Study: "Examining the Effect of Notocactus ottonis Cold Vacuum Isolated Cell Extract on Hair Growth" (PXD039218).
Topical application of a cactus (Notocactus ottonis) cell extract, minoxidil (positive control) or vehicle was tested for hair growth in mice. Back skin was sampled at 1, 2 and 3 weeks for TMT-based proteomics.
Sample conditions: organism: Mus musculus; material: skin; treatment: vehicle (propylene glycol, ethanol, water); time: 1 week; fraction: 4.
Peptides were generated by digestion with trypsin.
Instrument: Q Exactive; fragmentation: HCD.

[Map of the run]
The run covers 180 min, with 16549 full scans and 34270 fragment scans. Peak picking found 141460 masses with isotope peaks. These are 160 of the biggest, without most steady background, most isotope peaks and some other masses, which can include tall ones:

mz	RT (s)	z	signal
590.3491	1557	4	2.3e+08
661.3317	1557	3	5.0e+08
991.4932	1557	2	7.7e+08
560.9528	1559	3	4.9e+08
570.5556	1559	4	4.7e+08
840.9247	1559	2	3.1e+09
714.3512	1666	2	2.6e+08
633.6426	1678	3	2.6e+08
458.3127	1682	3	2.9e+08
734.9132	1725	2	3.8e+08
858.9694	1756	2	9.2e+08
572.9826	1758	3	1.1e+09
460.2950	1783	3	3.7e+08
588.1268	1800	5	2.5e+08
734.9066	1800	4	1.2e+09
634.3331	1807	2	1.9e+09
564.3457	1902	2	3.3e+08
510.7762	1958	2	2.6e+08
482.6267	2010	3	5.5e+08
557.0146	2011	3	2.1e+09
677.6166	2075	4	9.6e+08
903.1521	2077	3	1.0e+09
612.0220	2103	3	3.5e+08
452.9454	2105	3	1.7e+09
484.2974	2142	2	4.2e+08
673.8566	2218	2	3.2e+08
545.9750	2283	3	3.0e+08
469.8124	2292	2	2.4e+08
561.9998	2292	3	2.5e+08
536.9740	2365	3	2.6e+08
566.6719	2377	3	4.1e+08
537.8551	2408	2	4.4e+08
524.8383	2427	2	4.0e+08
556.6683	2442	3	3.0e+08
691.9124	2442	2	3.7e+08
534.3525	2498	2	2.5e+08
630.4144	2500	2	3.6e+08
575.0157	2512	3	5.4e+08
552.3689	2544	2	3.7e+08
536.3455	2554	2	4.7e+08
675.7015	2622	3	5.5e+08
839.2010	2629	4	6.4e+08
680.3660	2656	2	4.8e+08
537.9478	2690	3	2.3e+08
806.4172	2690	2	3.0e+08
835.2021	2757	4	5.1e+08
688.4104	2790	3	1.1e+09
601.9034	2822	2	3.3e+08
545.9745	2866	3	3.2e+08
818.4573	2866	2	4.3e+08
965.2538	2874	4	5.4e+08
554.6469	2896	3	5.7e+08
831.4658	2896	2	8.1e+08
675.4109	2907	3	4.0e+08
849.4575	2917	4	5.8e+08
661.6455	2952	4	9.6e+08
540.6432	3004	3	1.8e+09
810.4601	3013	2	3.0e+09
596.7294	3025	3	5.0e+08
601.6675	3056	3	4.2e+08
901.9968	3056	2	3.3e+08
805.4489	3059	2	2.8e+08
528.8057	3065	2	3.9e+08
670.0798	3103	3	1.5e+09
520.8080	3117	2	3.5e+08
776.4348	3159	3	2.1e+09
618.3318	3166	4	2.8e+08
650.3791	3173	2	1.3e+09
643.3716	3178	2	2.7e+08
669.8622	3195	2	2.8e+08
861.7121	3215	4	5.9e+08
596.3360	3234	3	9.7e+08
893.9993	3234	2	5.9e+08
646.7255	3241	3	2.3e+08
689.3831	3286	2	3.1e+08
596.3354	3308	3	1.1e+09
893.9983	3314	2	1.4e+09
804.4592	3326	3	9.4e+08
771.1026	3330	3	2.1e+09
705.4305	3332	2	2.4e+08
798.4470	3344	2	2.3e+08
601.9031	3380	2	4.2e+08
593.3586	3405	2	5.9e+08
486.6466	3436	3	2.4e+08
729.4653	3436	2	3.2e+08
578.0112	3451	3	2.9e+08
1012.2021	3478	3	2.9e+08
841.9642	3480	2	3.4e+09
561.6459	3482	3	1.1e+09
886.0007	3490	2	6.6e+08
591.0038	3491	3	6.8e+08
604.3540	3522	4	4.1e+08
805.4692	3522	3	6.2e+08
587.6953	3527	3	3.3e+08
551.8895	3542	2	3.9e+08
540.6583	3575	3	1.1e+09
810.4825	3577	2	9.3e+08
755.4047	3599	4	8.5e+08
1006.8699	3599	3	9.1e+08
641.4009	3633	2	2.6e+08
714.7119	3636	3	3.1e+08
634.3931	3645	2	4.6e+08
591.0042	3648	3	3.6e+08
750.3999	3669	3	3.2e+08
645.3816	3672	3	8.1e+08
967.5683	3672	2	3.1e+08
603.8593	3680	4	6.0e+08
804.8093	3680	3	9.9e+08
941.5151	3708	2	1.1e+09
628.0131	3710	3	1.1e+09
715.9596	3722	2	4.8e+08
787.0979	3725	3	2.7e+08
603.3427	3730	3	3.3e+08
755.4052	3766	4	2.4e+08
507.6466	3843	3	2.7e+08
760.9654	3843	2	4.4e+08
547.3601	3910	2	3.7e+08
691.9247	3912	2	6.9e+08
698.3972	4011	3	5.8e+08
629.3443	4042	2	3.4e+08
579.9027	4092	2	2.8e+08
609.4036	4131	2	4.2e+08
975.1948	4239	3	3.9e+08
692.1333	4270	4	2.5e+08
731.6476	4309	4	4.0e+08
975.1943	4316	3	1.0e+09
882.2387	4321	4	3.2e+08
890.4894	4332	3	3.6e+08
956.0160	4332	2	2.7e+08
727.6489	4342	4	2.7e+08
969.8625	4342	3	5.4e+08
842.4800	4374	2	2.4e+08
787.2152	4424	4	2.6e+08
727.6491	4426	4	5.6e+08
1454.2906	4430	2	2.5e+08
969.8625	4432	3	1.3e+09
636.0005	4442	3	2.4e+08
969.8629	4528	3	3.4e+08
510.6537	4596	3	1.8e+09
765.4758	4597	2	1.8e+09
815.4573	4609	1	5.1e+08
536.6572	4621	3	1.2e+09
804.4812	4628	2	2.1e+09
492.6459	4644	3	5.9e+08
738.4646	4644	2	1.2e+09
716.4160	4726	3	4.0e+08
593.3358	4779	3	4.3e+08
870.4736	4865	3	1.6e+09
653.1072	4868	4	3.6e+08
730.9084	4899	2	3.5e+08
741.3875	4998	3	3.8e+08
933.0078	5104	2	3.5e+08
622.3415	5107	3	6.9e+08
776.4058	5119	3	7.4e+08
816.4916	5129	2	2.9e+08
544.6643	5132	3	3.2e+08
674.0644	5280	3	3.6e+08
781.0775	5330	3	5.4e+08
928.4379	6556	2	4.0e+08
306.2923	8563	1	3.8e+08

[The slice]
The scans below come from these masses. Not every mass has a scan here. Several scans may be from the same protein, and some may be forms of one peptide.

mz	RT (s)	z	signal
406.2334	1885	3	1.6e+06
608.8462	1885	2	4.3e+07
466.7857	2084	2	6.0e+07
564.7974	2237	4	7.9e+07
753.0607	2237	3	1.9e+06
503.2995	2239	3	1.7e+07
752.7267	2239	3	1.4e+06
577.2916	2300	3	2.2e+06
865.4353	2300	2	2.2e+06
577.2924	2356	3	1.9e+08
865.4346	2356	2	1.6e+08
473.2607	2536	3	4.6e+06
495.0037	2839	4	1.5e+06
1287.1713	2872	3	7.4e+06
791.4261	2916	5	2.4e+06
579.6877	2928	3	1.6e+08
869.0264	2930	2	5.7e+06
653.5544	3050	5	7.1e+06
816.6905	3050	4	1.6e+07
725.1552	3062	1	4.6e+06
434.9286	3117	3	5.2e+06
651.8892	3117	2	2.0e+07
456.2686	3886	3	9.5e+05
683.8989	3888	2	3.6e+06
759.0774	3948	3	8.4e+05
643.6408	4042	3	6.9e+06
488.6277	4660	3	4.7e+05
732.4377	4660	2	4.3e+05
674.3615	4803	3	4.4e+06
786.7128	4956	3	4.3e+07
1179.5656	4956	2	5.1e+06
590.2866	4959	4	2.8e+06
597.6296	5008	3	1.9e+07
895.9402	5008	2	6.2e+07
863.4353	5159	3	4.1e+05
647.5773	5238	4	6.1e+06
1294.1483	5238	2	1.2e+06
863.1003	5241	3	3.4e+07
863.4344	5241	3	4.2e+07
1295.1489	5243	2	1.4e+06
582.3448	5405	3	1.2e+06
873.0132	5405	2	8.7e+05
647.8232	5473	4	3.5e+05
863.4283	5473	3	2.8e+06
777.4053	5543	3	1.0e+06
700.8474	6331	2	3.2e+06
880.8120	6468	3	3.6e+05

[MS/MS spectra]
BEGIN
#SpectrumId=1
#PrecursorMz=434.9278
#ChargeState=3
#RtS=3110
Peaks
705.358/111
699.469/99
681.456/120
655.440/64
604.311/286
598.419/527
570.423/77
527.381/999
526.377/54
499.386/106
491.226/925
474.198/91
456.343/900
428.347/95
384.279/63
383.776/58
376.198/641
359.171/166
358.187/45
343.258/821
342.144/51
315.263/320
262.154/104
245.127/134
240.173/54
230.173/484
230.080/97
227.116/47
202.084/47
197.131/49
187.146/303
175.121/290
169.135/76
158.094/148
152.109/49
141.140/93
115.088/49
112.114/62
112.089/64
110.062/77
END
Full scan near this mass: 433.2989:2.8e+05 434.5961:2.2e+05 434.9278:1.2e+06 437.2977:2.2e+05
Ions assigned: R-17 immonium at 112.09 | y1-17 at 158.09 | y1 at 175.12 | internal NS at 202.08 | internal DN at 230.08 | intact tag at 230.17 | y2-17 at 245.13 | y2 at 262.15 | a1 at 315.26 | b1 at 343.26 | y3-18 at 358.19 | y3-17 at 359.17 | y3 at 376.20 | a2 at 428.35 | b2 at 456.34 | y4-17 at 474.20 | y4 at 491.23 | a3 at 499.39 | b3 at 527.38 | a4 at 570.42 | b4 at 598.42 | y5 at 604.31 | b5-18 at 681.46 | b5 at 699.47 | y6 at 705.36
Possible sequences:
#1 [+229.1629]-ILAATIDNSR: almost certain
Protein: Keratin, type I cytoskeletal 15 (Krt15, Q61414, Mus musculus) (or a close relative)

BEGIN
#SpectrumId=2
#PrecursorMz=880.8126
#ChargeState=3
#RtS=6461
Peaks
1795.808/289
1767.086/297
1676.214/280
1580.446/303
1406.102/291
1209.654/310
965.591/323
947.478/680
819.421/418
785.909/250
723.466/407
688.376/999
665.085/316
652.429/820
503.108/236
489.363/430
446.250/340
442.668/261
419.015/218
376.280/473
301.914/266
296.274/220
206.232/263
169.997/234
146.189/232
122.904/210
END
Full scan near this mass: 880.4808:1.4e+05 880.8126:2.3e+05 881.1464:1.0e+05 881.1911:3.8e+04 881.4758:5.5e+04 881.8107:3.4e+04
Ions assigned: y1 at 376.28 | b2 at 446.25 | y2 at 489.36 | y3 at 652.43 | b4 at 688.38 | y4 at 723.47 | b5 at 819.42 | b6 at 947.48 | y6 at 965.59 | y8 at 1209.65
Possible sequences:
#1 [+229.1629]-TDLEMQIEQLN[+0.9840]EELAYLK[+229.1629] picked at isotope +1: more likely than not
Protein: Keratin, type I cytoskeletal 15 (Krt15, Q61414, Mus musculus) (or a close relative), if the peptide is right

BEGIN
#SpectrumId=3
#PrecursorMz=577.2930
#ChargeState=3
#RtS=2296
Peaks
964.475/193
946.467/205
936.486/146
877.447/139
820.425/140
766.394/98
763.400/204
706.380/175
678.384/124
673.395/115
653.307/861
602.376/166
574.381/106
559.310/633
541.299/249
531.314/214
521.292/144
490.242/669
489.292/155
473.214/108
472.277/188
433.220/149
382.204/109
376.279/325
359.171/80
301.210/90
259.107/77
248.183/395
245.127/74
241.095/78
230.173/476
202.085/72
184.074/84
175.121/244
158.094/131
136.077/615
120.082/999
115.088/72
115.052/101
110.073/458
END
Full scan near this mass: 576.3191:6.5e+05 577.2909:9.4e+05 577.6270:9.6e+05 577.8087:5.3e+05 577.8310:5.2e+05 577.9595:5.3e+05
Ions assigned: internal GG at 115.05 | F immonium at 120.08 | Y immonium at 136.08 | y1-17 at 158.09 | y1 at 175.12 | internal GGS-18 at 184.07 | internal GGS at 202.09 | intact tag at 230.17 | y2-17 at 245.13 | internal GGGS at 259.11 | b1 at 301.21 | y4-17 at 359.17 | y5 at 433.22 | b4 at 472.28 | y6-17 at 473.21 | y6 at 490.24 | a5 at 531.31 | b5-18 at 541.30 | b5 at 559.31 | y7 at 653.31 | a6 at 678.38 | b6 at 706.38 | b7 at 763.40 | y8 at 766.39 | b8 at 820.43 | b9 at 877.45 | a10 at 936.49 | b10-18 at 946.47 | b10 at 964.48
Possible sequences:
#1 [+229.1629]-AGGGSFGGGSLYGGGGSR: almost certain
Protein: Keratin, type I cytoskeletal 15 (Krt15, Q61414, Mus musculus) (or a close relative)

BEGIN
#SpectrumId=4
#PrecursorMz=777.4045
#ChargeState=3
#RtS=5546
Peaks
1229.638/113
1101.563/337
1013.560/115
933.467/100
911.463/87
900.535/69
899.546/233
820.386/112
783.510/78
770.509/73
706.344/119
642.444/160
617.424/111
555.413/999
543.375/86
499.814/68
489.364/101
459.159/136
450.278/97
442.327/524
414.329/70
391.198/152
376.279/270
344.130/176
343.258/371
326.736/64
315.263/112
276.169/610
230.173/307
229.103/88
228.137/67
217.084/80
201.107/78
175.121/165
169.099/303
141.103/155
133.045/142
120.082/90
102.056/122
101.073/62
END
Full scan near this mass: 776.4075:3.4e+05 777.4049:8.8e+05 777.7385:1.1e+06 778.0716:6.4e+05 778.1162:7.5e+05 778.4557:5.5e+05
Ions assigned: E immonium at 102.06 | internal PA-28 at 141.10 | internal PA at 169.10 | y1 at 175.12 | internal PM-28 at 201.11 | internal SE at 217.08 | internal LN at 228.14 | internal PM at 229.10 | intact tag at 230.17 | y2 at 276.17 | a1 at 315.26 | b1 at 343.26 | internal PMD at 344.13 | y3 at 391.20 | a2 at 414.33 | b2 at 442.33 | internal PMDD at 459.16 | b3 at 555.41 | y6 at 706.34 | b5 at 783.51 | y7 at 820.39 | y8 at 933.47 | b7 at 1013.56 | y10 at 1101.56 | b9 at 1229.64
Possible sequences:
#1 [+229.1629]-LVLPMDDSEPALNSLDDTR: almost certain
Protein: Sodium/hydrogen exchanger 6 (Slc9a6, A1L3P4, Mus musculus)

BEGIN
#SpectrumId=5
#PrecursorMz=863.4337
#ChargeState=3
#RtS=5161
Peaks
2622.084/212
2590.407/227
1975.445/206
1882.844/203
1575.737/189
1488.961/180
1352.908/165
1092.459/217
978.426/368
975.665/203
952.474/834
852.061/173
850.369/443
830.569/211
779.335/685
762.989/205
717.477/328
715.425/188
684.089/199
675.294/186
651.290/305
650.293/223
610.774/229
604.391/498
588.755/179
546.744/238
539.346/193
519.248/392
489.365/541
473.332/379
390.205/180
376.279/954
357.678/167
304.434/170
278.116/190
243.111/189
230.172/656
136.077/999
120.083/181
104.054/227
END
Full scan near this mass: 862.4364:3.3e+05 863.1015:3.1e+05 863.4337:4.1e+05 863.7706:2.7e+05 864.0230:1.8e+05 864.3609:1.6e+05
Ions assigned: M immonium at 104.05 | Y immonium at 136.08 | intact tag at 230.17 | internal QN at 243.11 | internal YN at 278.12 | y1 at 376.28 | b1 at 390.21 | y2 at 489.37 | b2 at 519.25 | y3 at 604.39 | b3 at 650.29 | b3 iso1 at 651.29 | y4 at 717.48 | b4 at 779.34 | y5 at 830.57 | b5 at 850.37 | b6 at 978.43
Possible sequences:
#1 [+229.1629]-C[+57.0215]EMEAQNQEYNMLLDIK[+229.1629] picked at isotope +1: almost certain
Protein: Keratin, type I cytoskeletal 15 (Krt15, Q61414, Mus musculus) (or a close relative)

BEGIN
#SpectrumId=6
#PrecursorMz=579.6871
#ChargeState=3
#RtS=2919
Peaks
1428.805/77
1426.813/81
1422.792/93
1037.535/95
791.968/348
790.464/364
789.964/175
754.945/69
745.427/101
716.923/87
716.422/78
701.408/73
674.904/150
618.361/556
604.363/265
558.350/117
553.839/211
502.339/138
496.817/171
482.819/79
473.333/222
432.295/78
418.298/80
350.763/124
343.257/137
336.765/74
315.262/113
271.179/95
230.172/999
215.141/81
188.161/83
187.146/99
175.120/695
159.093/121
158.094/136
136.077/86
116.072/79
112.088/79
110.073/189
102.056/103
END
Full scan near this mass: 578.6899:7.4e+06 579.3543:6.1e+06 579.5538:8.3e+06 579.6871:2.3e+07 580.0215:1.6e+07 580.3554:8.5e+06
Ions assigned: E immonium at 102.06 | R-17 immonium at 112.09 | Y immonium at 136.08 | y1-17 at 158.09 | y1 at 175.12 | internal LT-28 at 187.15 | internal LT at 215.14 | intact tag at 230.17 | y2-17 at 271.18 | a1 at 315.26 | b1 at 343.26 | b2(2+) at 350.76 | b3(2+) at 432.30 | b4(2+) at 496.82 | y4 at 502.34 | b5(2+) at 553.84 | b6(2+) at 618.36 | b7(2+) at 674.90 | b8-18(2+) at 716.42 | b8-18(2+) iso1 at 716.92 | y6 at 745.43 | y8 at 1037.54
Possible sequences:
#1 [+229.1629]-LK[+229.1629]YENELTLR: almost certain
Protein: Keratin, type I cytoskeletal 15 (Krt15, Q61414, Mus musculus) (or a close relative)

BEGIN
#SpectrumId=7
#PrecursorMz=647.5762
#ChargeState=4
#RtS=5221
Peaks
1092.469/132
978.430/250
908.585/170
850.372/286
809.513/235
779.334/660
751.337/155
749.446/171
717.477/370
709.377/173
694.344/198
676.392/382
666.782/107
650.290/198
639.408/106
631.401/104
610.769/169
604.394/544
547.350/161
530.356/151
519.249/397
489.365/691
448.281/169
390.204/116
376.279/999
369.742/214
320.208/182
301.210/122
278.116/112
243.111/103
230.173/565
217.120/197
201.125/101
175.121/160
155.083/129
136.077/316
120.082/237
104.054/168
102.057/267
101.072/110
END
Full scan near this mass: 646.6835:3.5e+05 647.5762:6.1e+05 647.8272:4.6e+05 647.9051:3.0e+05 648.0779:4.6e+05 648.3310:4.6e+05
Ions assigned: Q immonium at 101.07 | E immonium at 102.06 | M immonium at 104.05 | Y immonium at 136.08 | intact tag at 230.17 | internal QN at 243.11 | internal YN at 278.12 | y1 at 376.28 | b1 at 390.20 | y2 at 489.37 | b2 at 519.25 | y3 at 604.39 | b3 at 650.29 | y4 at 717.48 | a4 at 751.34 | b4 at 779.33 | b5 at 850.37 | b6 at 978.43 | b7 at 1092.47
Possible sequences:
#1 [+229.1629]-C[+57.0215]EMEAQNQEYNMLLDIK[+229.1629]: almost certain
Protein: Keratin, type I cytoskeletal 15 (Krt15, Q61414, Mus musculus) (or a close relative)

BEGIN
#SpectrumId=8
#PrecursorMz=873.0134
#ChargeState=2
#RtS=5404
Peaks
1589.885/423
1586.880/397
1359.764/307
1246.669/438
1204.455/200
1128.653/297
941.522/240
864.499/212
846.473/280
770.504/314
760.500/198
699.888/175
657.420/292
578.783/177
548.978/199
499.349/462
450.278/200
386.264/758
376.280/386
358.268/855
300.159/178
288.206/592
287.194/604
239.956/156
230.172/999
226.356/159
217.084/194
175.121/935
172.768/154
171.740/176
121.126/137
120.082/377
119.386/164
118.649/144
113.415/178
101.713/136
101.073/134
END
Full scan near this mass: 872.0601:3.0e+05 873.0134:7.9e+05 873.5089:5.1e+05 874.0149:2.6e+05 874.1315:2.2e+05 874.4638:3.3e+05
Ions assigned: Q immonium at 101.07 | y1 at 175.12 | internal SE at 217.08 | intact tag at 230.17 | b1 at 287.19 | y2 at 288.21 | internal GLE at 300.16 | a2 at 358.27 | b2 at 386.26 | b3 at 499.35 | b5 at 657.42 | b6 at 770.50 | y7 at 846.47 | precursor-17(2+) at 864.50 | b9 at 1128.65 | y11 at 1246.67 | y12 at 1359.76
Possible sequences:
#1 [+229.1629]-GVITGLETQLSELR: almost certain
Protein: Keratin, type I cytoskeletal 15 (Krt15, Q61414, Mus musculus) (or a close relative)

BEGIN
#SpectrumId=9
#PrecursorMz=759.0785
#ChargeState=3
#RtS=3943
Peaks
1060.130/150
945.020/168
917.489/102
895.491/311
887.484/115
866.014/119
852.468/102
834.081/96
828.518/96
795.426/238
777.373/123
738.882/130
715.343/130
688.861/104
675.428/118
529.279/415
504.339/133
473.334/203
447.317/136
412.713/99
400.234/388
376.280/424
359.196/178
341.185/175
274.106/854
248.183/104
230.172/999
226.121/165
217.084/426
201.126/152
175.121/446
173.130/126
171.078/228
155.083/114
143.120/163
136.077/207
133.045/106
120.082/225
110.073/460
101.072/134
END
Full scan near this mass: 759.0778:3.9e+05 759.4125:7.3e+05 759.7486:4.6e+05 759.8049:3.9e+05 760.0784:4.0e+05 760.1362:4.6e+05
Ions assigned: Q immonium at 101.07 | y1 at 175.12 | b2 at 217.08 | intact tag at 230.17 | b3 at 274.11 | y3 at 400.23 | y4 at 529.28 | y6 at 715.34 | y11(2+) at 738.88 | y12(2+) at 795.43 | y14(2+) at 895.49 | y15(2+) at 945.02
Possible sequences:
#1 TDGLVSLLTTSK[+229.1629]DADEPQR: almost certain
Protein: Galactokinase (Galk1, Q9R0N0, Mus musculus)

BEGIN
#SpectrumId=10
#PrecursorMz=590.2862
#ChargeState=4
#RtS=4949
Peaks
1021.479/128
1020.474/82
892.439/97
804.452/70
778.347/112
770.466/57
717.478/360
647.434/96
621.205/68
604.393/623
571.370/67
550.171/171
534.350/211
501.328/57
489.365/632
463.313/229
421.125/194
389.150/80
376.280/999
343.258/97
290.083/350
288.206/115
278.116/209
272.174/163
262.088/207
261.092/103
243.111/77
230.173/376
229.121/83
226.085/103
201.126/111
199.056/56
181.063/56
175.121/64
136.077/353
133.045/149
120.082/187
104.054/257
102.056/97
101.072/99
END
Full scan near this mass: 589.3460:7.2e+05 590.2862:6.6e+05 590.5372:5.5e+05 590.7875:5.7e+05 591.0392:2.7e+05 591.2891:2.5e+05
Relative to scan 7, the neutral mass is about 229.16 Da lighter. The peaks in common include that scan's y1, y2, y3 and y4. Shifted by that mass: that scan's b2 to 290.08, b3 to 421.13, b4 to 550.17, b5 to 621.21.
Ions assigned: Q immonium at 101.07 | E immonium at 102.06 | M immonium at 104.05 | a1 at 133.05 | Y immonium at 136.08 | internal LD-28 at 201.13 | internal LD at 229.12 | intact tag at 230.17 | internal QN at 243.11 | internal EM at 261.09 | a2 at 262.09 | internal YN at 278.12 | b2 at 290.08 | y1 at 376.28 | b3 at 421.13 | y2 at 489.37 | b4 at 550.17 | y3 at 604.39 | b5 at 621.21 | y4 at 717.48
Possible sequences:
#1 C[+57.0215]EMEAQNQEYNMLLDIK[+229.1629]: almost certain
Protein: Keratin, type I cytoskeletal 15 (Krt15, Q61414, Mus musculus) (or a close relative)

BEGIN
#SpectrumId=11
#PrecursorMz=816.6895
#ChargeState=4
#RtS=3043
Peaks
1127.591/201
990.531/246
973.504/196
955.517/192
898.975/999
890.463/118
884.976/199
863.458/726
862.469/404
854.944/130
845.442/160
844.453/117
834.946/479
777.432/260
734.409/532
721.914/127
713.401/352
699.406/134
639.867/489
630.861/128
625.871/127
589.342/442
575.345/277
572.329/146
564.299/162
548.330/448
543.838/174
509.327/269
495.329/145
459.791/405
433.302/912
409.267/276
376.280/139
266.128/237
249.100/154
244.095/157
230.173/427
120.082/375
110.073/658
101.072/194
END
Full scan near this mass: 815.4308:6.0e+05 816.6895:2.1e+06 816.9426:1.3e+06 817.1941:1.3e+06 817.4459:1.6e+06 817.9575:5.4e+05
Ions assigned: Q immonium at 101.07 | H immonium at 110.07 | F immonium at 120.08 | intact tag at 230.17 | internal QD at 244.10 | internal QH at 266.13 | y1 at 376.28 | b3(2+) at 409.27 | y2 at 433.30 | b4(2+) at 459.79 | b5(2+) at 509.33 | y3 at 548.33 | y7(2+) at 564.30 | b6(2+) at 589.34 | b7-18(2+) at 630.86 | b7(2+) at 639.87 | b8(2+) at 713.40 | y4 at 734.41 | b9(2+) at 777.43 | b10(2+) at 834.95 | y5-18 at 844.45 | y5-17 at 845.44 | b11-17(2+) at 854.94 | y5 at 862.47 | b11(2+) at 863.46 | b12-17(2+) at 890.46 | b12(2+) at 898.98 | b13(2+) at 955.52 | y6-17 at 973.50 | y6 at 990.53 | y7 at 1127.59
Possible sequences:
#1 [+229.1629]-K[+229.1629]TETVC[+57.0215]TFQDGALVQHQQWDGK[+229.1629]: almost certain
Protein: Fatty acid-binding protein 5 (Fabp5, Q05816, Mus musculus)

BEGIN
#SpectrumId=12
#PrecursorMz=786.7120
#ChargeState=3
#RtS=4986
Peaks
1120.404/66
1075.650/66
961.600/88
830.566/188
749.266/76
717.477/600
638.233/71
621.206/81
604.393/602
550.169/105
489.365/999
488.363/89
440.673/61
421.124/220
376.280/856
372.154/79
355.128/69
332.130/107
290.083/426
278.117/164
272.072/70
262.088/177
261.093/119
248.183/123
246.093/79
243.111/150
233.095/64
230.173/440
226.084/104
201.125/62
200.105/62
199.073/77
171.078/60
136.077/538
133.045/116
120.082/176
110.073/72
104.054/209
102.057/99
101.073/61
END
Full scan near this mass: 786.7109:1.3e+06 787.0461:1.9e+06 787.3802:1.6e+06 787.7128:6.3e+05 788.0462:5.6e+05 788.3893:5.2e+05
Same neutral mass as scan 10, in a different charge state. The peaks in common include that scan's b2, b3, b4, b5, y1, y2, y3 and y4.
Ions assigned: Q immonium at 101.07 | E immonium at 102.06 | M immonium at 104.05 | a1 at 133.05 | Y immonium at 136.08 | internal AQ at 200.11 | intact tag at 230.17 | internal EM-28 at 233.10 | internal QN at 243.11 | internal NM at 246.09 | internal EM at 261.09 | a2 at 262.09 | b2-18 at 272.07 | internal YN at 278.12 | b2 at 290.08 | internal MEA at 332.13 | internal NQE at 372.15 | y1 at 376.28 | b3 at 421.12 | y2 at 489.37 | b4 at 550.17 | y3 at 604.39 | b5 at 621.21 | y4 at 717.48 | b6 at 749.27 | y5 at 830.57 | y6 at 961.60 | y7 at 1075.65 | b9 at 1120.40
Possible sequences:
#1 C[+57.0215]EMEAQNQEYNMLLDIK[+229.1629]: almost certain
Protein: Keratin, type I cytoskeletal 15 (Krt15, Q61414, Mus musculus) (or a close relative)

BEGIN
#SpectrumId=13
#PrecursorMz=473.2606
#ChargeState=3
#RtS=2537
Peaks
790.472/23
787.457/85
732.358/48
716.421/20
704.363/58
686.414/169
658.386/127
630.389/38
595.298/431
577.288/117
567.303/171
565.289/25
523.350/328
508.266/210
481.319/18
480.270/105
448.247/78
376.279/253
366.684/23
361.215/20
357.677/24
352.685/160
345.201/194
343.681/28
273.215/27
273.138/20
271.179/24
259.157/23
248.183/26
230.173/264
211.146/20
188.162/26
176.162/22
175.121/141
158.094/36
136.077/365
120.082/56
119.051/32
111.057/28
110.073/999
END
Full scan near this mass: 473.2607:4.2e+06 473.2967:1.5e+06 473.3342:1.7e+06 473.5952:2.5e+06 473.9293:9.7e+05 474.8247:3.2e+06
Ions assigned: H immonium at 110.07 | F immonium at 120.08 | Y immonium at 136.08 | intact tag at 230.17 | b1 at 345.20 | b4-18(2+) at 357.68 | b4(2+) at 366.68 | y1 at 376.28 | a2 at 480.27 | b2 at 508.27 | y2 at 523.35 | a3 at 567.30 | b3-18 at 577.29 | b3 at 595.30 | y3 at 686.41 | a4 at 704.36 | b4 at 732.36
Possible sequences:
#1 [+229.1629]-DYSHYFK[+229.1629]: almost certain
Protein: Keratin, type I cytoskeletal 15 (Krt15, Q61414, Mus musculus) (or a close relative)

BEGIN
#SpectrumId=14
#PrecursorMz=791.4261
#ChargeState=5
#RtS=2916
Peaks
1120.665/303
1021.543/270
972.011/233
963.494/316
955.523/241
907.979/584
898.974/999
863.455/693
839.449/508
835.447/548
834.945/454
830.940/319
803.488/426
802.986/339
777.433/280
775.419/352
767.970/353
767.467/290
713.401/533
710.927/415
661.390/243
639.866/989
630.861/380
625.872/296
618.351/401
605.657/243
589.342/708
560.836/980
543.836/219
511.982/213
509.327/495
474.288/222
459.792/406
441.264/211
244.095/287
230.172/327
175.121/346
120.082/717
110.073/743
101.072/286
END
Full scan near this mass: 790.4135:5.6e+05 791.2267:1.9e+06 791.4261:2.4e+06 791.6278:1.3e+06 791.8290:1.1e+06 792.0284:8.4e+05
Ions assigned: Q immonium at 101.07 | H immonium at 110.07 | F immonium at 120.08 | y1 at 175.12 | intact tag at 230.17 | internal QD at 244.10 | b4(2+) at 459.79 | b5(2+) at 509.33 | y8(2+) at 560.84 | b6(2+) at 589.34 | y13(3+) at 605.66 | y9(2+) at 618.35 | b7-18(2+) at 630.86 | b7(2+) at 639.87 | b8(2+) at 713.40 | y11(2+) at 775.42 | b9(2+) at 777.43 | y12-17(2+) at 830.94 | b10(2+) at 834.95 | b10(2+) iso1 at 835.45 | y12(2+) at 839.45 | b11(2+) at 863.46 | b12(2+) at 898.97 | y13(2+) at 907.98 | b13(2+) at 955.52 | b21(3+) at 963.49 | y14(2+) at 972.01 | y15(2+) at 1021.54 | y8 at 1120.67
Possible sequences:
#1 [+229.1629]-K[+229.1629]TETVC[+57.0215]TFQDGALVQHQQWDGK[+229.1629]ESTITR picked at isotope +2: almost certain
Protein: Fatty acid-binding protein 5 (Fabp5, Q05816, Mus musculus)

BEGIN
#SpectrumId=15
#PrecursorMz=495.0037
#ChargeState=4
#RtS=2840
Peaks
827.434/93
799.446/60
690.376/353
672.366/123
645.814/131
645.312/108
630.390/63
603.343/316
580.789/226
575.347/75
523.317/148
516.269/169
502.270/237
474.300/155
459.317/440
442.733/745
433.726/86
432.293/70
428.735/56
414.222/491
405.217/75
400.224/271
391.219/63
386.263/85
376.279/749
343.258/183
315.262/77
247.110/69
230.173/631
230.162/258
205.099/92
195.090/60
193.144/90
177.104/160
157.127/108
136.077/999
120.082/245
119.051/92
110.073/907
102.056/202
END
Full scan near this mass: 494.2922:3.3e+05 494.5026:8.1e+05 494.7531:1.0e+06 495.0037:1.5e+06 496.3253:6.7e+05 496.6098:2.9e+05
Ions assigned: E immonium at 102.06 | H immonium at 110.07 | F immonium at 120.08 | Y immonium at 136.08 | internal GF-28 at 177.10 | internal HG at 195.09 | internal GF at 205.10 | intact tag at 230.17 | a1 at 315.26 | b1 at 343.26 | y1 at 376.28 | b5-18(2+) at 405.22 | b5(2+) at 414.22 | b6-18(2+) at 433.73 | b6(2+) at 442.73 | y2-64 at 459.32 | b2 at 474.30 | b7(2+) at 516.27 | y2 at 523.32 | a3 at 575.35 | b8(2+) at 580.79 | b3 at 603.34 | b9(2+) at 645.31 | b9(2+) iso1 at 645.81 | b4-18 at 672.37 | b4 at 690.38 | a5 at 799.45 | b5 at 827.43
Possible sequences:
#1 [+229.1629]-LMESHGFEEYM[+15.9949]K[+229.1629] picked at isotope +2: almost certain
Protein: Fatty acid-binding protein 5 (Fabp5, Q05816, Mus musculus)

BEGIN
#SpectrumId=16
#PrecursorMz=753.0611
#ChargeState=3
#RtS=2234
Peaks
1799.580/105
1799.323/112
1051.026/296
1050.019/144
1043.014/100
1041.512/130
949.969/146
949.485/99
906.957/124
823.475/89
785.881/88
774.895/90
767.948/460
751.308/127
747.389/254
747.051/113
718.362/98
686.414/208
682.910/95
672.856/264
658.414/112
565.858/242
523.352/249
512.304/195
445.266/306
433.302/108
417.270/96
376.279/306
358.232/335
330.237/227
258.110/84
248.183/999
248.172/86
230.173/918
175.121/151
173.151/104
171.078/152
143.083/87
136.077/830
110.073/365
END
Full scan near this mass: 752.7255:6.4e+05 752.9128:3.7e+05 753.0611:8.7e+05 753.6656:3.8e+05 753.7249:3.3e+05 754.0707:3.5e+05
Ions assigned: H immonium at 110.07 | Y immonium at 136.08 | intact tag at 230.17 | a1 at 330.24 | b1 at 358.23 | y1 at 376.28 | a2 at 417.27 | b2 at 445.27 | y2 at 523.35 | y8(2+) at 672.86 | y3 at 686.41 | precursor-17(3+) at 747.05 | precursor-17(3+) iso1 at 747.39 | b12(2+) at 785.88 | y4 at 823.48 | y14(2+) at 949.97
Possible sequences:
#1 [+229.1629]-QSPASPDRDYSHYFK[+229.1629] picked at isotope +1: almost certain
Protein: Keratin, type I cytoskeletal 15 (Krt15, Q61414, Mus musculus) (or a close relative)

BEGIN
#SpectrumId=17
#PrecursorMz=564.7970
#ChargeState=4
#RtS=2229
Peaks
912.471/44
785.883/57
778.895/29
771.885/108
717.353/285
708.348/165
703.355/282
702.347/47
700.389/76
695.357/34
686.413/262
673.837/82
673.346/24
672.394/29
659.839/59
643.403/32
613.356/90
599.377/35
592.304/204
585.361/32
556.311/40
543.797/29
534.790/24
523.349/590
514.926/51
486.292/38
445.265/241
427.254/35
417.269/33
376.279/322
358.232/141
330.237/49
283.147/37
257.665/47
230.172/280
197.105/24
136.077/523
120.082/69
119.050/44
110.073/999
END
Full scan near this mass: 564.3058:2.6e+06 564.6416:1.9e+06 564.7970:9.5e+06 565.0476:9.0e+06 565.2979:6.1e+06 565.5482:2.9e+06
Relative to scan 13, this peptide measures about 838.40 Da heavier. The peaks in common include that scan's y1, y2 and y3. Moved by the same mass, divided by the ion's charge: that scan's b4(2+) to 785.88 (b12(2+) here).
Ions assigned: H immonium at 110.07 | F immonium at 120.08 | Y immonium at 136.08 | intact tag at 230.17 | a1 at 330.24 | b1 at 358.23 | y1 at 376.28 | a2 at 417.27 | b2-18 at 427.25 | b2 at 445.27 | y2 at 523.35 | b8(2+) at 534.79 | a4 at 585.36 | b9(2+) at 592.30 | b4 at 613.36 | a5 at 672.39 | b10(2+) at 673.84 | y3 at 686.41 | b5 at 700.39 | b11-18(2+) at 708.35 | b11(2+) at 717.35 | y10(2+) at 778.90 | b12(2+) at 785.88 | b7 at 912.47
Possible sequences:
#1 [+229.1629]-QSPASPDRDYSHYFK[+229.1629]: almost certain
Protein: Keratin, type I cytoskeletal 15 (Krt15, Q61414, Mus musculus) (or a close relative)

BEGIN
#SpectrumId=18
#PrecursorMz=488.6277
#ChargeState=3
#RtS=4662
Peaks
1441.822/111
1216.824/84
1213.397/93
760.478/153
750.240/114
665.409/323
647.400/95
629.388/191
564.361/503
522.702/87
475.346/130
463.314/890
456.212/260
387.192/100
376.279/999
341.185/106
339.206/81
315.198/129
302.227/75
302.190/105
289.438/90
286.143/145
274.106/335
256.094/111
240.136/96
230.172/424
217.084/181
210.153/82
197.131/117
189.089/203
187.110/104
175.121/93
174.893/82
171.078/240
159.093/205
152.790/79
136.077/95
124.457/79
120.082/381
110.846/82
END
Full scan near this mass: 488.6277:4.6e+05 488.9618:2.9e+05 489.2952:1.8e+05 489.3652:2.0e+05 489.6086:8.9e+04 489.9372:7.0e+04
Ions assigned: internal VS at 187.11 | a2 at 189.09 | b2 at 217.08 | intact tag at 230.17 | b3-18 at 256.09 | b3 at 274.11 | internal DGL at 286.14 | y1 at 376.28 | b4 at 387.19 | y2 at 463.31 | y3 at 564.36 | y4-18 at 647.40 | y4 at 665.41 | y5-18 at 760.48
Possible sequences:
#1 TDGLVSLLTTSK[+229.1629]: almost certain
Protein: Galactokinase (Galk1, Q9R0N0, Mus musculus)

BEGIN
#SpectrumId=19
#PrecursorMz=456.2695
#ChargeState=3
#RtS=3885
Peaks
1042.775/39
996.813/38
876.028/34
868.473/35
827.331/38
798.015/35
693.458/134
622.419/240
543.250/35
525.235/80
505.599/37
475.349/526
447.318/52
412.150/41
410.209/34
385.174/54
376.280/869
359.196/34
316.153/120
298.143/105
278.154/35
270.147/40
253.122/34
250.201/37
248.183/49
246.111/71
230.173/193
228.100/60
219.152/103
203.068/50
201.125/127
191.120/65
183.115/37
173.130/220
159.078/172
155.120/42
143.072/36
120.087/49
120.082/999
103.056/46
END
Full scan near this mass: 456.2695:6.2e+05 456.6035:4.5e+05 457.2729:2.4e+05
Ions assigned: F immonium at 120.08 | y1 at 376.28 | y2 at 475.35 | y3 at 622.42 | y4 at 693.46
Possible sequences:
#1 [+229.1629]-EWEAFVK[+229.1629]: highly likely
Protein: Ubiquitin carboxyl-terminal hydrolase 20 (Usp20, Q8C6M1, Mus musculus)

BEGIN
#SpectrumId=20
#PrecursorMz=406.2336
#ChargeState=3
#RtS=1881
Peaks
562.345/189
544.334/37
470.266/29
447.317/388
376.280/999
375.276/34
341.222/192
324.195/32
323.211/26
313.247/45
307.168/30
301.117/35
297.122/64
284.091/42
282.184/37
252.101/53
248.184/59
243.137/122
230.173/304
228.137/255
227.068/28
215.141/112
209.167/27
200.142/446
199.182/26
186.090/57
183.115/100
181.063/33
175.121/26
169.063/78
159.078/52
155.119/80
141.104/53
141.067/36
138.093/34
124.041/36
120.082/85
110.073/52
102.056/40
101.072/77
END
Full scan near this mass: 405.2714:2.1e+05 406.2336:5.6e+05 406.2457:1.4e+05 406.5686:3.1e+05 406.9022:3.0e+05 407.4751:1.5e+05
Ions assigned: Q immonium at 101.07 | E immonium at 102.06 | internal GQ at 186.09 | a2 at 200.14 | internal LE-28 at 215.14 | b2 at 228.14 | intact tag at 230.17 | internal LE at 243.14 | internal GQD at 301.12 | b3-18 at 323.21 | b3-17 at 324.20 | b3 at 341.22 | y1 at 376.28 | y2 at 447.32 | b4 at 470.27 | y3-18 at 544.33 | y3 at 562.35
Possible sequences:
#1 NLLEGQDAK[+229.1629]: almost certain
Protein: Keratin, type I cytoskeletal 15 (Krt15, Q61414, Mus musculus) (or a close relative)

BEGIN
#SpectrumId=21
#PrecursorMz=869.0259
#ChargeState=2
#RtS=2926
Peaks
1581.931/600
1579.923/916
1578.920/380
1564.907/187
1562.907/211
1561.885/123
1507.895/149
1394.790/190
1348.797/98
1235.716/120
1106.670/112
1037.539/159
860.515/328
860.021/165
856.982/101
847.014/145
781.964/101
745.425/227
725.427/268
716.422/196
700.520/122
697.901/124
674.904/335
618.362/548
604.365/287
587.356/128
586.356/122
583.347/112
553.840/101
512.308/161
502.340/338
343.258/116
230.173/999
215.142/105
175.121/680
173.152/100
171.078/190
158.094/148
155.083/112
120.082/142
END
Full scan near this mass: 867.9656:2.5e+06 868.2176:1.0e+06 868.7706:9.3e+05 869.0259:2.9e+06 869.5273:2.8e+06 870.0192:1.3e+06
Same neutral mass as scan 6, in a different charge state and at about the same time. The peaks in common include scan 6's b1, b5(2+), b6(2+), b7(2+), y1, y4, y6 and y8.
Ions assigned: y1-17 at 158.09 | y1 at 175.12 | internal LT at 215.14 | intact tag at 230.17 | b1 at 343.26 | y4 at 502.34 | b5(2+) at 553.84 | b6(2+) at 618.36 | b7(2+) at 674.90 | y9(2+) at 697.90 | b2 at 700.52 | b8-18(2+) at 716.42 | b8(2+) at 725.43 | y6 at 745.43 | b9(2+) at 781.96 | precursor-18(2+) at 860.02 | precursor-17(2+) at 860.52 | y8 at 1037.54 | b5 at 1106.67 | b6 at 1235.72 | b7 at 1348.80 | y9 at 1394.79
Possible sequences:
#1 [+229.1629]-LK[+229.1629]YENELTLR: almost certain
Protein: Keratin, type I cytoskeletal 15 (Krt15, Q61414, Mus musculus) (or a close relative)

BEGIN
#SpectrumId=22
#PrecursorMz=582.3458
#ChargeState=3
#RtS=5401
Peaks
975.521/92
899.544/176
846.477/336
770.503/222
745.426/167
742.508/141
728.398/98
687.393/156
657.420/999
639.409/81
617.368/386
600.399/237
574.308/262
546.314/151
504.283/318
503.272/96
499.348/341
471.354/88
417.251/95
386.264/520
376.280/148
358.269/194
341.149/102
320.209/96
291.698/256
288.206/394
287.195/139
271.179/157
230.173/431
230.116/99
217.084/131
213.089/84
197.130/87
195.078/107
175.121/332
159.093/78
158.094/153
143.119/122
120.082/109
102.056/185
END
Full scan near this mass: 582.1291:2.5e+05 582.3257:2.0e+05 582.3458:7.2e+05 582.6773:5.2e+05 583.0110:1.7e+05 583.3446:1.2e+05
Same neutral mass as scan 8, at another charge and at about the same time. The peaks in common include scan 8's b1, b2, b3, b5, b6, y1, y2 and y7.
Ions assigned: E immonium at 102.06 | y1-17 at 158.09 | y1 at 175.12 | internal SE at 217.08 | internal TQ at 230.12 | intact tag at 230.17 | y2-17 at 271.18 | b1 at 287.20 | y2 at 288.21 | a2 at 358.27 | b2 at 386.26 | y3 at 417.25 | a3 at 471.35 | b3 at 499.35 | y4 at 504.28 | b4 at 600.40 | y5 at 617.37 | b5-18 at 639.41 | b5 at 657.42 | y6-17 at 728.40 | a6 at 742.51 | y6 at 745.43 | b6 at 770.50 | y7 at 846.48 | b7 at 899.54 | y8 at 975.52
Possible sequences:
#1 [+229.1629]-GVITGLETQLSELR: almost certain
Protein: Keratin, type I cytoskeletal 15 (Krt15, Q61414, Mus musculus) (or a close relative)

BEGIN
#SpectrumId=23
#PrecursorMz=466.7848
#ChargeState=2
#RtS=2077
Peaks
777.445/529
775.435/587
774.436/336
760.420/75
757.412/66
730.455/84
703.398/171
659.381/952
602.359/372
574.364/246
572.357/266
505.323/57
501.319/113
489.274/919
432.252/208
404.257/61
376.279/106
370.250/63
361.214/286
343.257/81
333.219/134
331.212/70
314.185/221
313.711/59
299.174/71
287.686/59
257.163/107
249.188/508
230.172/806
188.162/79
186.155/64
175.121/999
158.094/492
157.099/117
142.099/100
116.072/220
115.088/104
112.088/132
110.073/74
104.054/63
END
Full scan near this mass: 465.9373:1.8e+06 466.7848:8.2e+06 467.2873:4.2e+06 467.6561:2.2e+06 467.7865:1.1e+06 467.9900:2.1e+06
Ions assigned: M immonium at 104.05 | R-17 immonium at 112.09 | internal GV at 157.10 | y1-17 at 158.09 | y1 at 175.12 | intact tag at 230.17 | y2-17 at 257.16 | internal AGIG at 299.17 | y3-17 at 314.19 | y3 at 331.21 | a1 at 333.22 | b1 at 361.21 | a2 at 404.26 | b2 at 432.25 | b3 at 489.27 | y5 at 501.32 | y6 at 572.36 | a4 at 574.36 | b4 at 602.36 | b5 at 659.38
Possible sequences:
#1 [+229.1629]-MAGIGVR: almost certain
Protein: Keratin, type I cytoskeletal 15 (Krt15, Q61414, Mus musculus) (or a close relative)

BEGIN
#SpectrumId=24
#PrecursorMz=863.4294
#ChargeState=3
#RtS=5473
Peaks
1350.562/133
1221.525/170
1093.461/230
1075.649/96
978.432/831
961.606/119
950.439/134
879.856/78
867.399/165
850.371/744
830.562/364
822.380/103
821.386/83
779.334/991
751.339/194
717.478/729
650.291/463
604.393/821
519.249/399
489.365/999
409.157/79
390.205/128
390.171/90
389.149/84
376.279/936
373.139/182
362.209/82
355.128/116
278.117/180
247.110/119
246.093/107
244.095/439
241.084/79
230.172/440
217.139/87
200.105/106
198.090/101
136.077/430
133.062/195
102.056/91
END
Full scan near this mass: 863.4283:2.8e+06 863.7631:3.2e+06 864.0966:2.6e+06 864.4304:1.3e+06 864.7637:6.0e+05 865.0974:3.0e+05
Against scan 7, this peptide measures about 0.99 Da heavier. Recurring here: scan 7's b3, b4, b5, b6, y1, y2, y3 and y4. Moved by the same mass: that scan's b7 to 1093.46.
Ions assigned: E immonium at 102.06 | Y immonium at 136.08 | internal AQ at 200.11 | intact tag at 230.17 | internal QN[+0.9840] at 244.10 | internal NM at 246.09 | internal YN at 278.12 | internal N[+0.9840]QE-18 at 355.13 | a1 at 362.21 | internal N[+0.9840]QE at 373.14 | y1 at 376.28 | b1 at 390.21 | internal YNM at 409.16 | y2 at 489.37 | b2 at 519.25 | y3 at 604.39 | b3 at 650.29 | y4 at 717.48 | a4 at 751.34 | b4 at 779.33 | a5 at 822.38 | y5 at 830.56 | b5 at 850.37 | a6 at 950.44 | y6 at 961.61 | b6 at 978.43 | y7 at 1075.65 | b7 at 1093.46 | b8 at 1221.53 | b9 at 1350.56
Possible sequences:
#1 [+229.1629]-C[+57.0215]EMEAQN[+0.9840]QEYNMLLDIK[+229.1629]: almost certain
Protein: Keratin, type I cytoskeletal 15 (Krt15, Q61414, Mus musculus) (or a close relative)

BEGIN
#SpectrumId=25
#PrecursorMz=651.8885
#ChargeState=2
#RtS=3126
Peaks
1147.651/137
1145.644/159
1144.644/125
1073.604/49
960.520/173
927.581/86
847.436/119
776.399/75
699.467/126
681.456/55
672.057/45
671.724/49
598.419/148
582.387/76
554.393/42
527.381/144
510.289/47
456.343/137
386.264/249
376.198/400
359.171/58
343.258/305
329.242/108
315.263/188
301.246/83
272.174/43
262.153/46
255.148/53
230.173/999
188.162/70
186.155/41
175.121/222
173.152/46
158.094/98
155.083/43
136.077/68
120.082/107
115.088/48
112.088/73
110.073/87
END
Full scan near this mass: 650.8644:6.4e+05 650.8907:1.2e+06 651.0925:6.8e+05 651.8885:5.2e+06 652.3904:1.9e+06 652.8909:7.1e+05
Same neutral mass as scan 1, at another charge and at about the same time. Shared peaks include scan 1's b1, b2, b3, b4, b5, y1, y2 and y3.
Ions assigned: R-17 immonium at 112.09 | y1-17 at 158.09 | y1 at 175.12 | intact tag at 230.17 | y2 at 262.15 | a1 at 315.26 | b1 at 343.26 | y3-17 at 359.17 | y3 at 376.20 | b2 at 456.34 | b3 at 527.38 | b4 at 598.42 | b5-18 at 681.46 | b5 at 699.47 | y7 at 776.40 | y8 at 847.44 | b7 at 927.58 | y9 at 960.52
Possible sequences:
#1 [+229.1629]-ILAATIDNSR: almost certain
Protein: Keratin, type I cytoskeletal 15 (Krt15, Q61414, Mus musculus) (or a close relative)

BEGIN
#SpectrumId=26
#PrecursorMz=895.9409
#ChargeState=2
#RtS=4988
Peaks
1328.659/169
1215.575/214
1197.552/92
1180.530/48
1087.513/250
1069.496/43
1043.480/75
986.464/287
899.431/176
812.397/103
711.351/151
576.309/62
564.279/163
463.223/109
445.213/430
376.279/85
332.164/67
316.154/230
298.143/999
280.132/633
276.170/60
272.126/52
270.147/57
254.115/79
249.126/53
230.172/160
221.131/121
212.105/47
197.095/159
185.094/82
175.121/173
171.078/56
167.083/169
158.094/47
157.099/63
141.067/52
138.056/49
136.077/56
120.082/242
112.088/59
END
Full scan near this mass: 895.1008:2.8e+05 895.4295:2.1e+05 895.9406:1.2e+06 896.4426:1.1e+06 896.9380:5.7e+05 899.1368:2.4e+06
Ions assigned: R-17 immonium at 112.09 | F immonium at 120.08 | y1-17 at 158.09 | y1 at 175.12 | b2-18 at 197.10 | internal TF-28 at 221.13 | internal TF at 249.13 | y2 at 276.17 | b3-18 at 298.14 | b3 at 316.15 | b4-18 at 445.21 | b4 at 463.22 | y6 at 564.28 | b5 at 576.31 | y7 at 711.35 | y8 at 812.40 | y9 at 899.43 | y10 at 986.46 | y11-18 at 1069.50 | y11 at 1087.51 | y12-18 at 1197.55 | y12 at 1215.58 | y13 at 1328.66
Possible sequences:
#1 [+42.0106]-ATTFLQTSSTFGGSSTR: almost certain
Protein: Keratin, type I cytoskeletal 15 (Krt15, Q61414, Mus musculus) (or a close relative)

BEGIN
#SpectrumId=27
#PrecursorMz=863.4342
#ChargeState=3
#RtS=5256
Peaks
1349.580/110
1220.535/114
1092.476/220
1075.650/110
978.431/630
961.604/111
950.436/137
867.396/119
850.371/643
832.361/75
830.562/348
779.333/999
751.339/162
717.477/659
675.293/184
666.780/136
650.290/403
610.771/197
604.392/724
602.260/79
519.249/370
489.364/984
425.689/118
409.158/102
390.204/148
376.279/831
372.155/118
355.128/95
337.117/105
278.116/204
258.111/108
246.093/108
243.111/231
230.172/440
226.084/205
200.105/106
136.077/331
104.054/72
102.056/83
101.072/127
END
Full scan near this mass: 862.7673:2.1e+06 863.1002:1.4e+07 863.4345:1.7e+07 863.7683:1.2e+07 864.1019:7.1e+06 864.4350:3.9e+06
Ions assigned: Q immonium at 101.07 | E immonium at 102.06 | M immonium at 104.05 | Y immonium at 136.08 | internal AQ at 200.11 | intact tag at 230.17 | internal QN at 243.11 | internal NM at 246.09 | internal QE at 258.11 | internal YN at 278.12 | internal NQE at 372.16 | y1 at 376.28 | b1 at 390.20 | internal YNM at 409.16 | y2 at 489.36 | b2 at 519.25 | y3 at 604.39 | b3 at 650.29 | y4 at 717.48 | a4 at 751.34 | b4 at 779.33 | y5 at 830.56 | b5-18 at 832.36 | b5 at 850.37 | a6 at 950.44 | y6 at 961.60 | b6 at 978.43 | y7 at 1075.65 | b7 at 1092.48 | b8 at 1220.54 | b9 at 1349.58
Possible sequences:
#1 [+229.1629]-C[+57.0215]EMEAQNQEYNMLLDIK[+229.1629] picked at isotope +1: almost certain
Protein: Keratin, type I cytoskeletal 15 (Krt15, Q61414, Mus musculus) (or a close relative)

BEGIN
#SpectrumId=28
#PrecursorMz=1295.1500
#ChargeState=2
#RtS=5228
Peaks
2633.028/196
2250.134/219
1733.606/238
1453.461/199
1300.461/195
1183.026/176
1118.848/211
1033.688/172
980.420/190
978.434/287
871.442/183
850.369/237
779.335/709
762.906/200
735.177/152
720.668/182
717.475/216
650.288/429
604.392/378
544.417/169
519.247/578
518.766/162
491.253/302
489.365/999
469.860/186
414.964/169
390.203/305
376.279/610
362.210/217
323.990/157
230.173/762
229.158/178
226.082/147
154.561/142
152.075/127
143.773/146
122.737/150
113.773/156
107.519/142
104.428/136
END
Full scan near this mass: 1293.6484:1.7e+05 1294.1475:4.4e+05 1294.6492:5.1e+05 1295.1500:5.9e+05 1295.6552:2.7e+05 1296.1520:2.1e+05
Ions assigned: intact tag at 230.17 | a1 at 362.21 | y1 at 376.28 | b1 at 390.20 | y2 at 489.37 | a2 at 491.25 | b2 at 519.25 | y3 at 604.39 | b3 at 650.29 | y4 at 717.48 | b4 at 779.34 | b5 at 850.37 | b6 at 978.43
Possible sequences:
#1 [+229.1629]-C[+57.0215]EMEAQNQEYNMLLDIK[+229.1629] picked at isotope +2: almost certain
Protein: Keratin, type I cytoskeletal 15 (Krt15, Q61414, Mus musculus) (or a close relative)

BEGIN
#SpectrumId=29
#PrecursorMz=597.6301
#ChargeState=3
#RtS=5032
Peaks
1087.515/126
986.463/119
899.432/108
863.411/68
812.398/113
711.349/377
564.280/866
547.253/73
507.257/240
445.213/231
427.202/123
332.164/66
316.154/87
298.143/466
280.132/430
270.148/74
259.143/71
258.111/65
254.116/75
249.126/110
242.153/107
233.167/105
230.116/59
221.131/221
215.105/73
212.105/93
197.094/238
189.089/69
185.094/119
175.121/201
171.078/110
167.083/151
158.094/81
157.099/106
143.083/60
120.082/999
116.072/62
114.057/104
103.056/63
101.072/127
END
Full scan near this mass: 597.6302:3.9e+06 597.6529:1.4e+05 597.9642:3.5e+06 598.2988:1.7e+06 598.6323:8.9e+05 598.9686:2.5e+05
Same neutral mass as scan 26, at another charge. The peaks in common include scan 26's b3, y1, y6, y7, y8, y9, y10 and y11.
Ions assigned: Q immonium at 101.07 | b1 at 114.06 | F immonium at 120.08 | y1-17 at 158.09 | internal TS-18 at 171.08 | y1 at 175.12 | internal TS at 189.09 | b2-18 at 197.09 | internal QT-18 at 212.11 | b2 at 215.11 | internal TF-28 at 221.13 | internal QT at 230.12 | internal LQ at 242.15 | internal TF at 249.13 | y2-17 at 259.14 | b3-18 at 298.14 | b3 at 316.15 | b4-18 at 445.21 | y5 at 507.26 | y6-17 at 547.25 | y6 at 564.28 | y7 at 711.35 | y8 at 812.40 | y9 at 899.43 | y10 at 986.46 | y11 at 1087.52
Possible sequences:
#1 [+42.0106]-ATTFLQTSSTFGGSSTR: almost certain
Protein: Keratin, type I cytoskeletal 15 (Krt15, Q61414, Mus musculus) (or a close relative)

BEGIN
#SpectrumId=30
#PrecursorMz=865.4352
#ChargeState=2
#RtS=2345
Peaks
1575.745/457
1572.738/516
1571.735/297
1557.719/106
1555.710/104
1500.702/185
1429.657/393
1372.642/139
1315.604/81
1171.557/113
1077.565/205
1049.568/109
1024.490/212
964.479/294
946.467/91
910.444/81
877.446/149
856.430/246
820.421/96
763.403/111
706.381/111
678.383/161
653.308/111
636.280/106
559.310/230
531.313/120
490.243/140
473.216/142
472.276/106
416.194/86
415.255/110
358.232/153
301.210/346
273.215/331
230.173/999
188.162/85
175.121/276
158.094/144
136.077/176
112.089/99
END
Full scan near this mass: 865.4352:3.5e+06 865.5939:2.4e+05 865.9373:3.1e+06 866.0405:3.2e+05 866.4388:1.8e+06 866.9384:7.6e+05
The same neutral mass as scan 3, at another charge. Shared peaks include that scan's b6, b7, b8, b9, b10, y1, y6 and y7.
Ions assigned: R-17 immonium at 112.09 | Y immonium at 136.08 | y1-17 at 158.09 | y1 at 175.12 | intact tag at 230.17 | a1 at 273.22 | b1 at 301.21 | b2 at 358.23 | b3 at 415.26 | y5-17 at 416.19 | b4 at 472.28 | y6-17 at 473.22 | y6 at 490.24 | a5 at 531.31 | b5 at 559.31 | y7-17 at 636.28 | y7 at 653.31 | a6 at 678.38 | b6 at 706.38 | b7 at 763.40 | b8 at 820.42 | precursor-18(2+) at 856.43 | b9 at 877.45 | y10 at 910.44 | b10-18 at 946.47 | b10 at 964.48 | y12 at 1024.49 | a11 at 1049.57 | b11 at 1077.57 | y13 at 1171.56 | y15 at 1315.60 | y16 at 1372.64 | y17 at 1429.66
Possible sequences:
#1 [+229.1629]-AGGGSFGGGSLYGGGGSR: almost certain
Protein: Keratin, type I cytoskeletal 15 (Krt15, Q61414, Mus musculus) (or a close relative)

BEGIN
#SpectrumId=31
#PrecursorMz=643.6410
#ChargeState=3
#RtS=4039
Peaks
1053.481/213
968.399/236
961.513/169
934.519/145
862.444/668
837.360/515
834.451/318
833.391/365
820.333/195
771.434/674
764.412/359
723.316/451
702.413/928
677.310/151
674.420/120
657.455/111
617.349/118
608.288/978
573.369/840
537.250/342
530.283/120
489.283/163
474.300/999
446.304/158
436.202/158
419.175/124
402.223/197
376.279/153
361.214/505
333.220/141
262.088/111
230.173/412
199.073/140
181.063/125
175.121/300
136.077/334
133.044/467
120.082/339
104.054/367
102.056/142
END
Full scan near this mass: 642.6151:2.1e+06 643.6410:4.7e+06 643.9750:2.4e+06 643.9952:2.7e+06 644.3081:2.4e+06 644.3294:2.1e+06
Ions assigned: E immonium at 102.06 | M immonium at 104.05 | C(cam) immonium at 133.04 | y1 at 175.12 | intact tag at 230.17 | internal TC[+57.0215] at 262.09 | a1 at 333.22 | b1 at 361.21 | y3-17 at 419.18 | y3 at 436.20 | a2 at 446.30 | b2 at 474.30 | y4 at 537.25 | b3 at 573.37 | y5 at 608.29 | a4 at 674.42 | b4 at 702.41 | y6 at 723.32 | y7-17 at 820.33 | a5 at 834.45 | y7 at 837.36 | b5 at 862.44 | b6 at 961.51 | y8 at 968.40
Possible sequences:
#1 [+229.1629]-MIVEC[+57.0215]VMNN[+0.9840]ATC[+57.0215]TR: almost certain
Protein: Fatty acid-binding protein 5 (Fabp5, Q05816, Mus musculus)

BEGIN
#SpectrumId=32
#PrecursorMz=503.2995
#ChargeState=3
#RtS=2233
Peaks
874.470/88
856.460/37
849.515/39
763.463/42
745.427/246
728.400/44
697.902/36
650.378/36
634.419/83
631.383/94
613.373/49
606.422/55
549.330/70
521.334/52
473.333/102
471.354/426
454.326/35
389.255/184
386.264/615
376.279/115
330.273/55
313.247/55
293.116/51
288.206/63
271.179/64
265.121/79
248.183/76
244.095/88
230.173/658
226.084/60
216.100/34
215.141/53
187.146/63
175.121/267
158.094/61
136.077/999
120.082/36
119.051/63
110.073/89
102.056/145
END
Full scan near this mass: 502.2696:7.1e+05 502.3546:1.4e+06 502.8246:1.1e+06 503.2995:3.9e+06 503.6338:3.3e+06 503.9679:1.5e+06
Relative to scan 21, this peptide measures about 229.16 Da lighter. The peaks in common include scan 21's y1, y6 and y9(2+). Shifted by that mass: that scan's b2 to 471.35.
Ions assigned: E immonium at 102.06 | Y immonium at 136.08 | y1-17 at 158.09 | y1 at 175.12 | internal LT-28 at 187.15 | internal LT at 215.14 | internal EN-28 at 216.10 | internal EN-18 at 226.08 | intact tag at 230.17 | internal EN at 244.10 | internal YE-28 at 265.12 | y2-17 at 271.18 | y2 at 288.21 | internal YE at 293.12 | y3 at 389.26 | b2-17 at 454.33 | b2 at 471.35 | internal K[+229.1629]Y at 521.33 | a3 at 606.42 | y5-18 at 613.37 | y5 at 631.38 | b3 at 634.42 | internal K[+229.1629]YE at 650.38 | y9(2+) at 697.90 | y6-17 at 728.40 | y6 at 745.43 | b4 at 763.46 | y7-18 at 856.46 | y7 at 874.47
Possible sequences:
#1 LK[+229.1629]YENELTLR: almost certain
Protein: Keratin, type I cytoskeletal 15 (Krt15, Q61414, Mus musculus) (or a close relative)

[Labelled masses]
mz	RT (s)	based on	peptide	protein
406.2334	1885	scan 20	NLLEGQDAK[+229.1629]	Krt15 (or a close relative)
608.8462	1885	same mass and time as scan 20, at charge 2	NLLEGQDAK[+229.1629]	Krt15 (or a close relative)
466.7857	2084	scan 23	[+229.1629]-MAGIGVR	Krt15 (or a close relative)
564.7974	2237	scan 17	[+229.1629]-QSPASPDRDYSHYFK[+229.1629]	Krt15 (or a close relative)
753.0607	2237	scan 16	[+229.1629]-QSPASPDRDYSHYFK[+229.1629] picked at isotope +1	Krt15 (or a close relative)
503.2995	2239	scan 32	LK[+229.1629]YENELTLR	Krt15 (or a close relative)
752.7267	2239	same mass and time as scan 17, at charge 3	[+229.1629]-QSPASPDRDYSHYFK[+229.1629]	Krt15 (or a close relative)
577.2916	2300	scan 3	[+229.1629]-AGGGSFGGGSLYGGGGSR	Krt15 (or a close relative)
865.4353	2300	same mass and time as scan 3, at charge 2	[+229.1629]-AGGGSFGGGSLYGGGGSR	Krt15 (or a close relative)
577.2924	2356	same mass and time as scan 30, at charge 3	[+229.1629]-AGGGSFGGGSLYGGGGSR	Krt15 (or a close relative)
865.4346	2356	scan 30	[+229.1629]-AGGGSFGGGSLYGGGGSR	Krt15 (or a close relative)
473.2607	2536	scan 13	[+229.1629]-DYSHYFK[+229.1629]	Krt15 (or a close relative)
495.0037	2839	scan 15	[+229.1629]-LMESHGFEEYM[+15.9949]K[+229.1629] picked at isotope +2	Fabp5
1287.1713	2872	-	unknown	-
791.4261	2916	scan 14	[+229.1629]-K[+229.1629]TETVC[+57.0215]TFQDGALVQHQQWDGK[+229.1629]ESTITR picked at isotope +2	Fabp5
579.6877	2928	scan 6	[+229.1629]-LK[+229.1629]YENELTLR	Krt15 (or a close relative)
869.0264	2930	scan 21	[+229.1629]-LK[+229.1629]YENELTLR	Krt15 (or a close relative)
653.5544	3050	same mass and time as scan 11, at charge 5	[+229.1629]-K[+229.1629]TETVC[+57.0215]TFQDGALVQHQQWDGK[+229.1629]	Fabp5
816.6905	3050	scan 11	[+229.1629]-K[+229.1629]TETVC[+57.0215]TFQDGALVQHQQWDGK[+229.1629]	Fabp5
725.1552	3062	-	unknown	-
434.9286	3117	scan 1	[+229.1629]-ILAATIDNSR	Krt15 (or a close relative)
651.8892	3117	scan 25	[+229.1629]-ILAATIDNSR	Krt15 (or a close relative)
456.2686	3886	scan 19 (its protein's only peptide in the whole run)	[+229.1629]-EWEAFVK[+229.1629]	Usp20 (rests on one peptide)
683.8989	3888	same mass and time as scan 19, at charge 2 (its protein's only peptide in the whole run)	[+229.1629]-EWEAFVK[+229.1629]	Usp20 (rests on one peptide)
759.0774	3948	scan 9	TDGLVSLLTTSK[+229.1629]DADEPQR	Galk1
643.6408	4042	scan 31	[+229.1629]-MIVEC[+57.0215]VMNN[+0.9840]ATC[+57.0215]TR	Fabp5
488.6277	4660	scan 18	TDGLVSLLTTSK[+229.1629]	Galk1
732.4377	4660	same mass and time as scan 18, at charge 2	TDGLVSLLTTSK[+229.1629]	Galk1
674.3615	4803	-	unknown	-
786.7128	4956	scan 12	C[+57.0215]EMEAQNQEYNMLLDIK[+229.1629]	Krt15 (or a close relative)
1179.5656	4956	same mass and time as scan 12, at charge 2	C[+57.0215]EMEAQNQEYNMLLDIK[+229.1629]	Krt15 (or a close relative)
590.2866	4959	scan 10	C[+57.0215]EMEAQNQEYNMLLDIK[+229.1629]	Krt15 (or a close relative)
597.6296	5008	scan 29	[+42.0106]-ATTFLQTSSTFGGSSTR	Krt15 (or a close relative)
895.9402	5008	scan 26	[+42.0106]-ATTFLQTSSTFGGSSTR	Krt15 (or a close relative)
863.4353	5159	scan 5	[+229.1629]-C[+57.0215]EMEAQNQEYNMLLDIK[+229.1629] picked at isotope +1	Krt15 (or a close relative)
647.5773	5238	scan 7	[+229.1629]-C[+57.0215]EMEAQNQEYNMLLDIK[+229.1629]	Krt15 (or a close relative)
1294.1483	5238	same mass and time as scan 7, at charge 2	[+229.1629]-C[+57.0215]EMEAQNQEYNMLLDIK[+229.1629]	Krt15 (or a close relative)
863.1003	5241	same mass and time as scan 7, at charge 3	[+229.1629]-C[+57.0215]EMEAQNQEYNMLLDIK[+229.1629]	Krt15 (or a close relative)
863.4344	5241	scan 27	[+229.1629]-C[+57.0215]EMEAQNQEYNMLLDIK[+229.1629] picked at isotope +1	Krt15 (or a close relative)
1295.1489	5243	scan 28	[+229.1629]-C[+57.0215]EMEAQNQEYNMLLDIK[+229.1629] picked at isotope +2	Krt15 (or a close relative)
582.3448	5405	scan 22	[+229.1629]-GVITGLETQLSELR	Krt15 (or a close relative)
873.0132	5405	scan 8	[+229.1629]-GVITGLETQLSELR	Krt15 (or a close relative)
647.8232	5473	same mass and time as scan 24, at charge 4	[+229.1629]-C[+57.0215]EMEAQN[+0.9840]QEYNMLLDIK[+229.1629]	Krt15 (or a close relative)
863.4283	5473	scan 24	[+229.1629]-C[+57.0215]EMEAQN[+0.9840]QEYNMLLDIK[+229.1629]	Krt15 (or a close relative)
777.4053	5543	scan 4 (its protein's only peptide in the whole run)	[+229.1629]-LVLPMDDSEPALNSLDDTR	Slc9a6 (rests on one peptide)
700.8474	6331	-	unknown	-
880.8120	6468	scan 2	[+229.1629]-TDLEMQIEQLN[+0.9840]EELAYLK[+229.1629] picked at isotope +1 (uncertain)	Krt15 (or a close relative), if the peptide is right

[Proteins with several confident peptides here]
- Scans 1, 3, 5, 6, 7, 8, 10, 12, 13, 16, 17, 20, 21, 22, 23, 24, 25, 26, 27, 28, 29, 30 and 32: 10 peptides of Keratin, type I cytoskeletal 15 (Krt15, Q61414, Mus musculus). These scans cover residues 2-18, 24-41, 137-151, 160-169, 186-195, 359-389 and 401-416 of its 452 residues. 1 of the peptides could also come from a close relative. Scan 2 may belong here too.
- Scans 9 and 18: 2 peptides of Galactokinase (Galk1, Q9R0N0, Mus musculus). These scans cover residues 69-87 of its 392 residues.
- Scans 11, 14, 15 and 31: 4 peptides of Fatty acid-binding protein 5 (Fabp5, Q05816, Mus musculus). These scans cover residues 13-24, 82-109 and 116-129 of its 135 residues.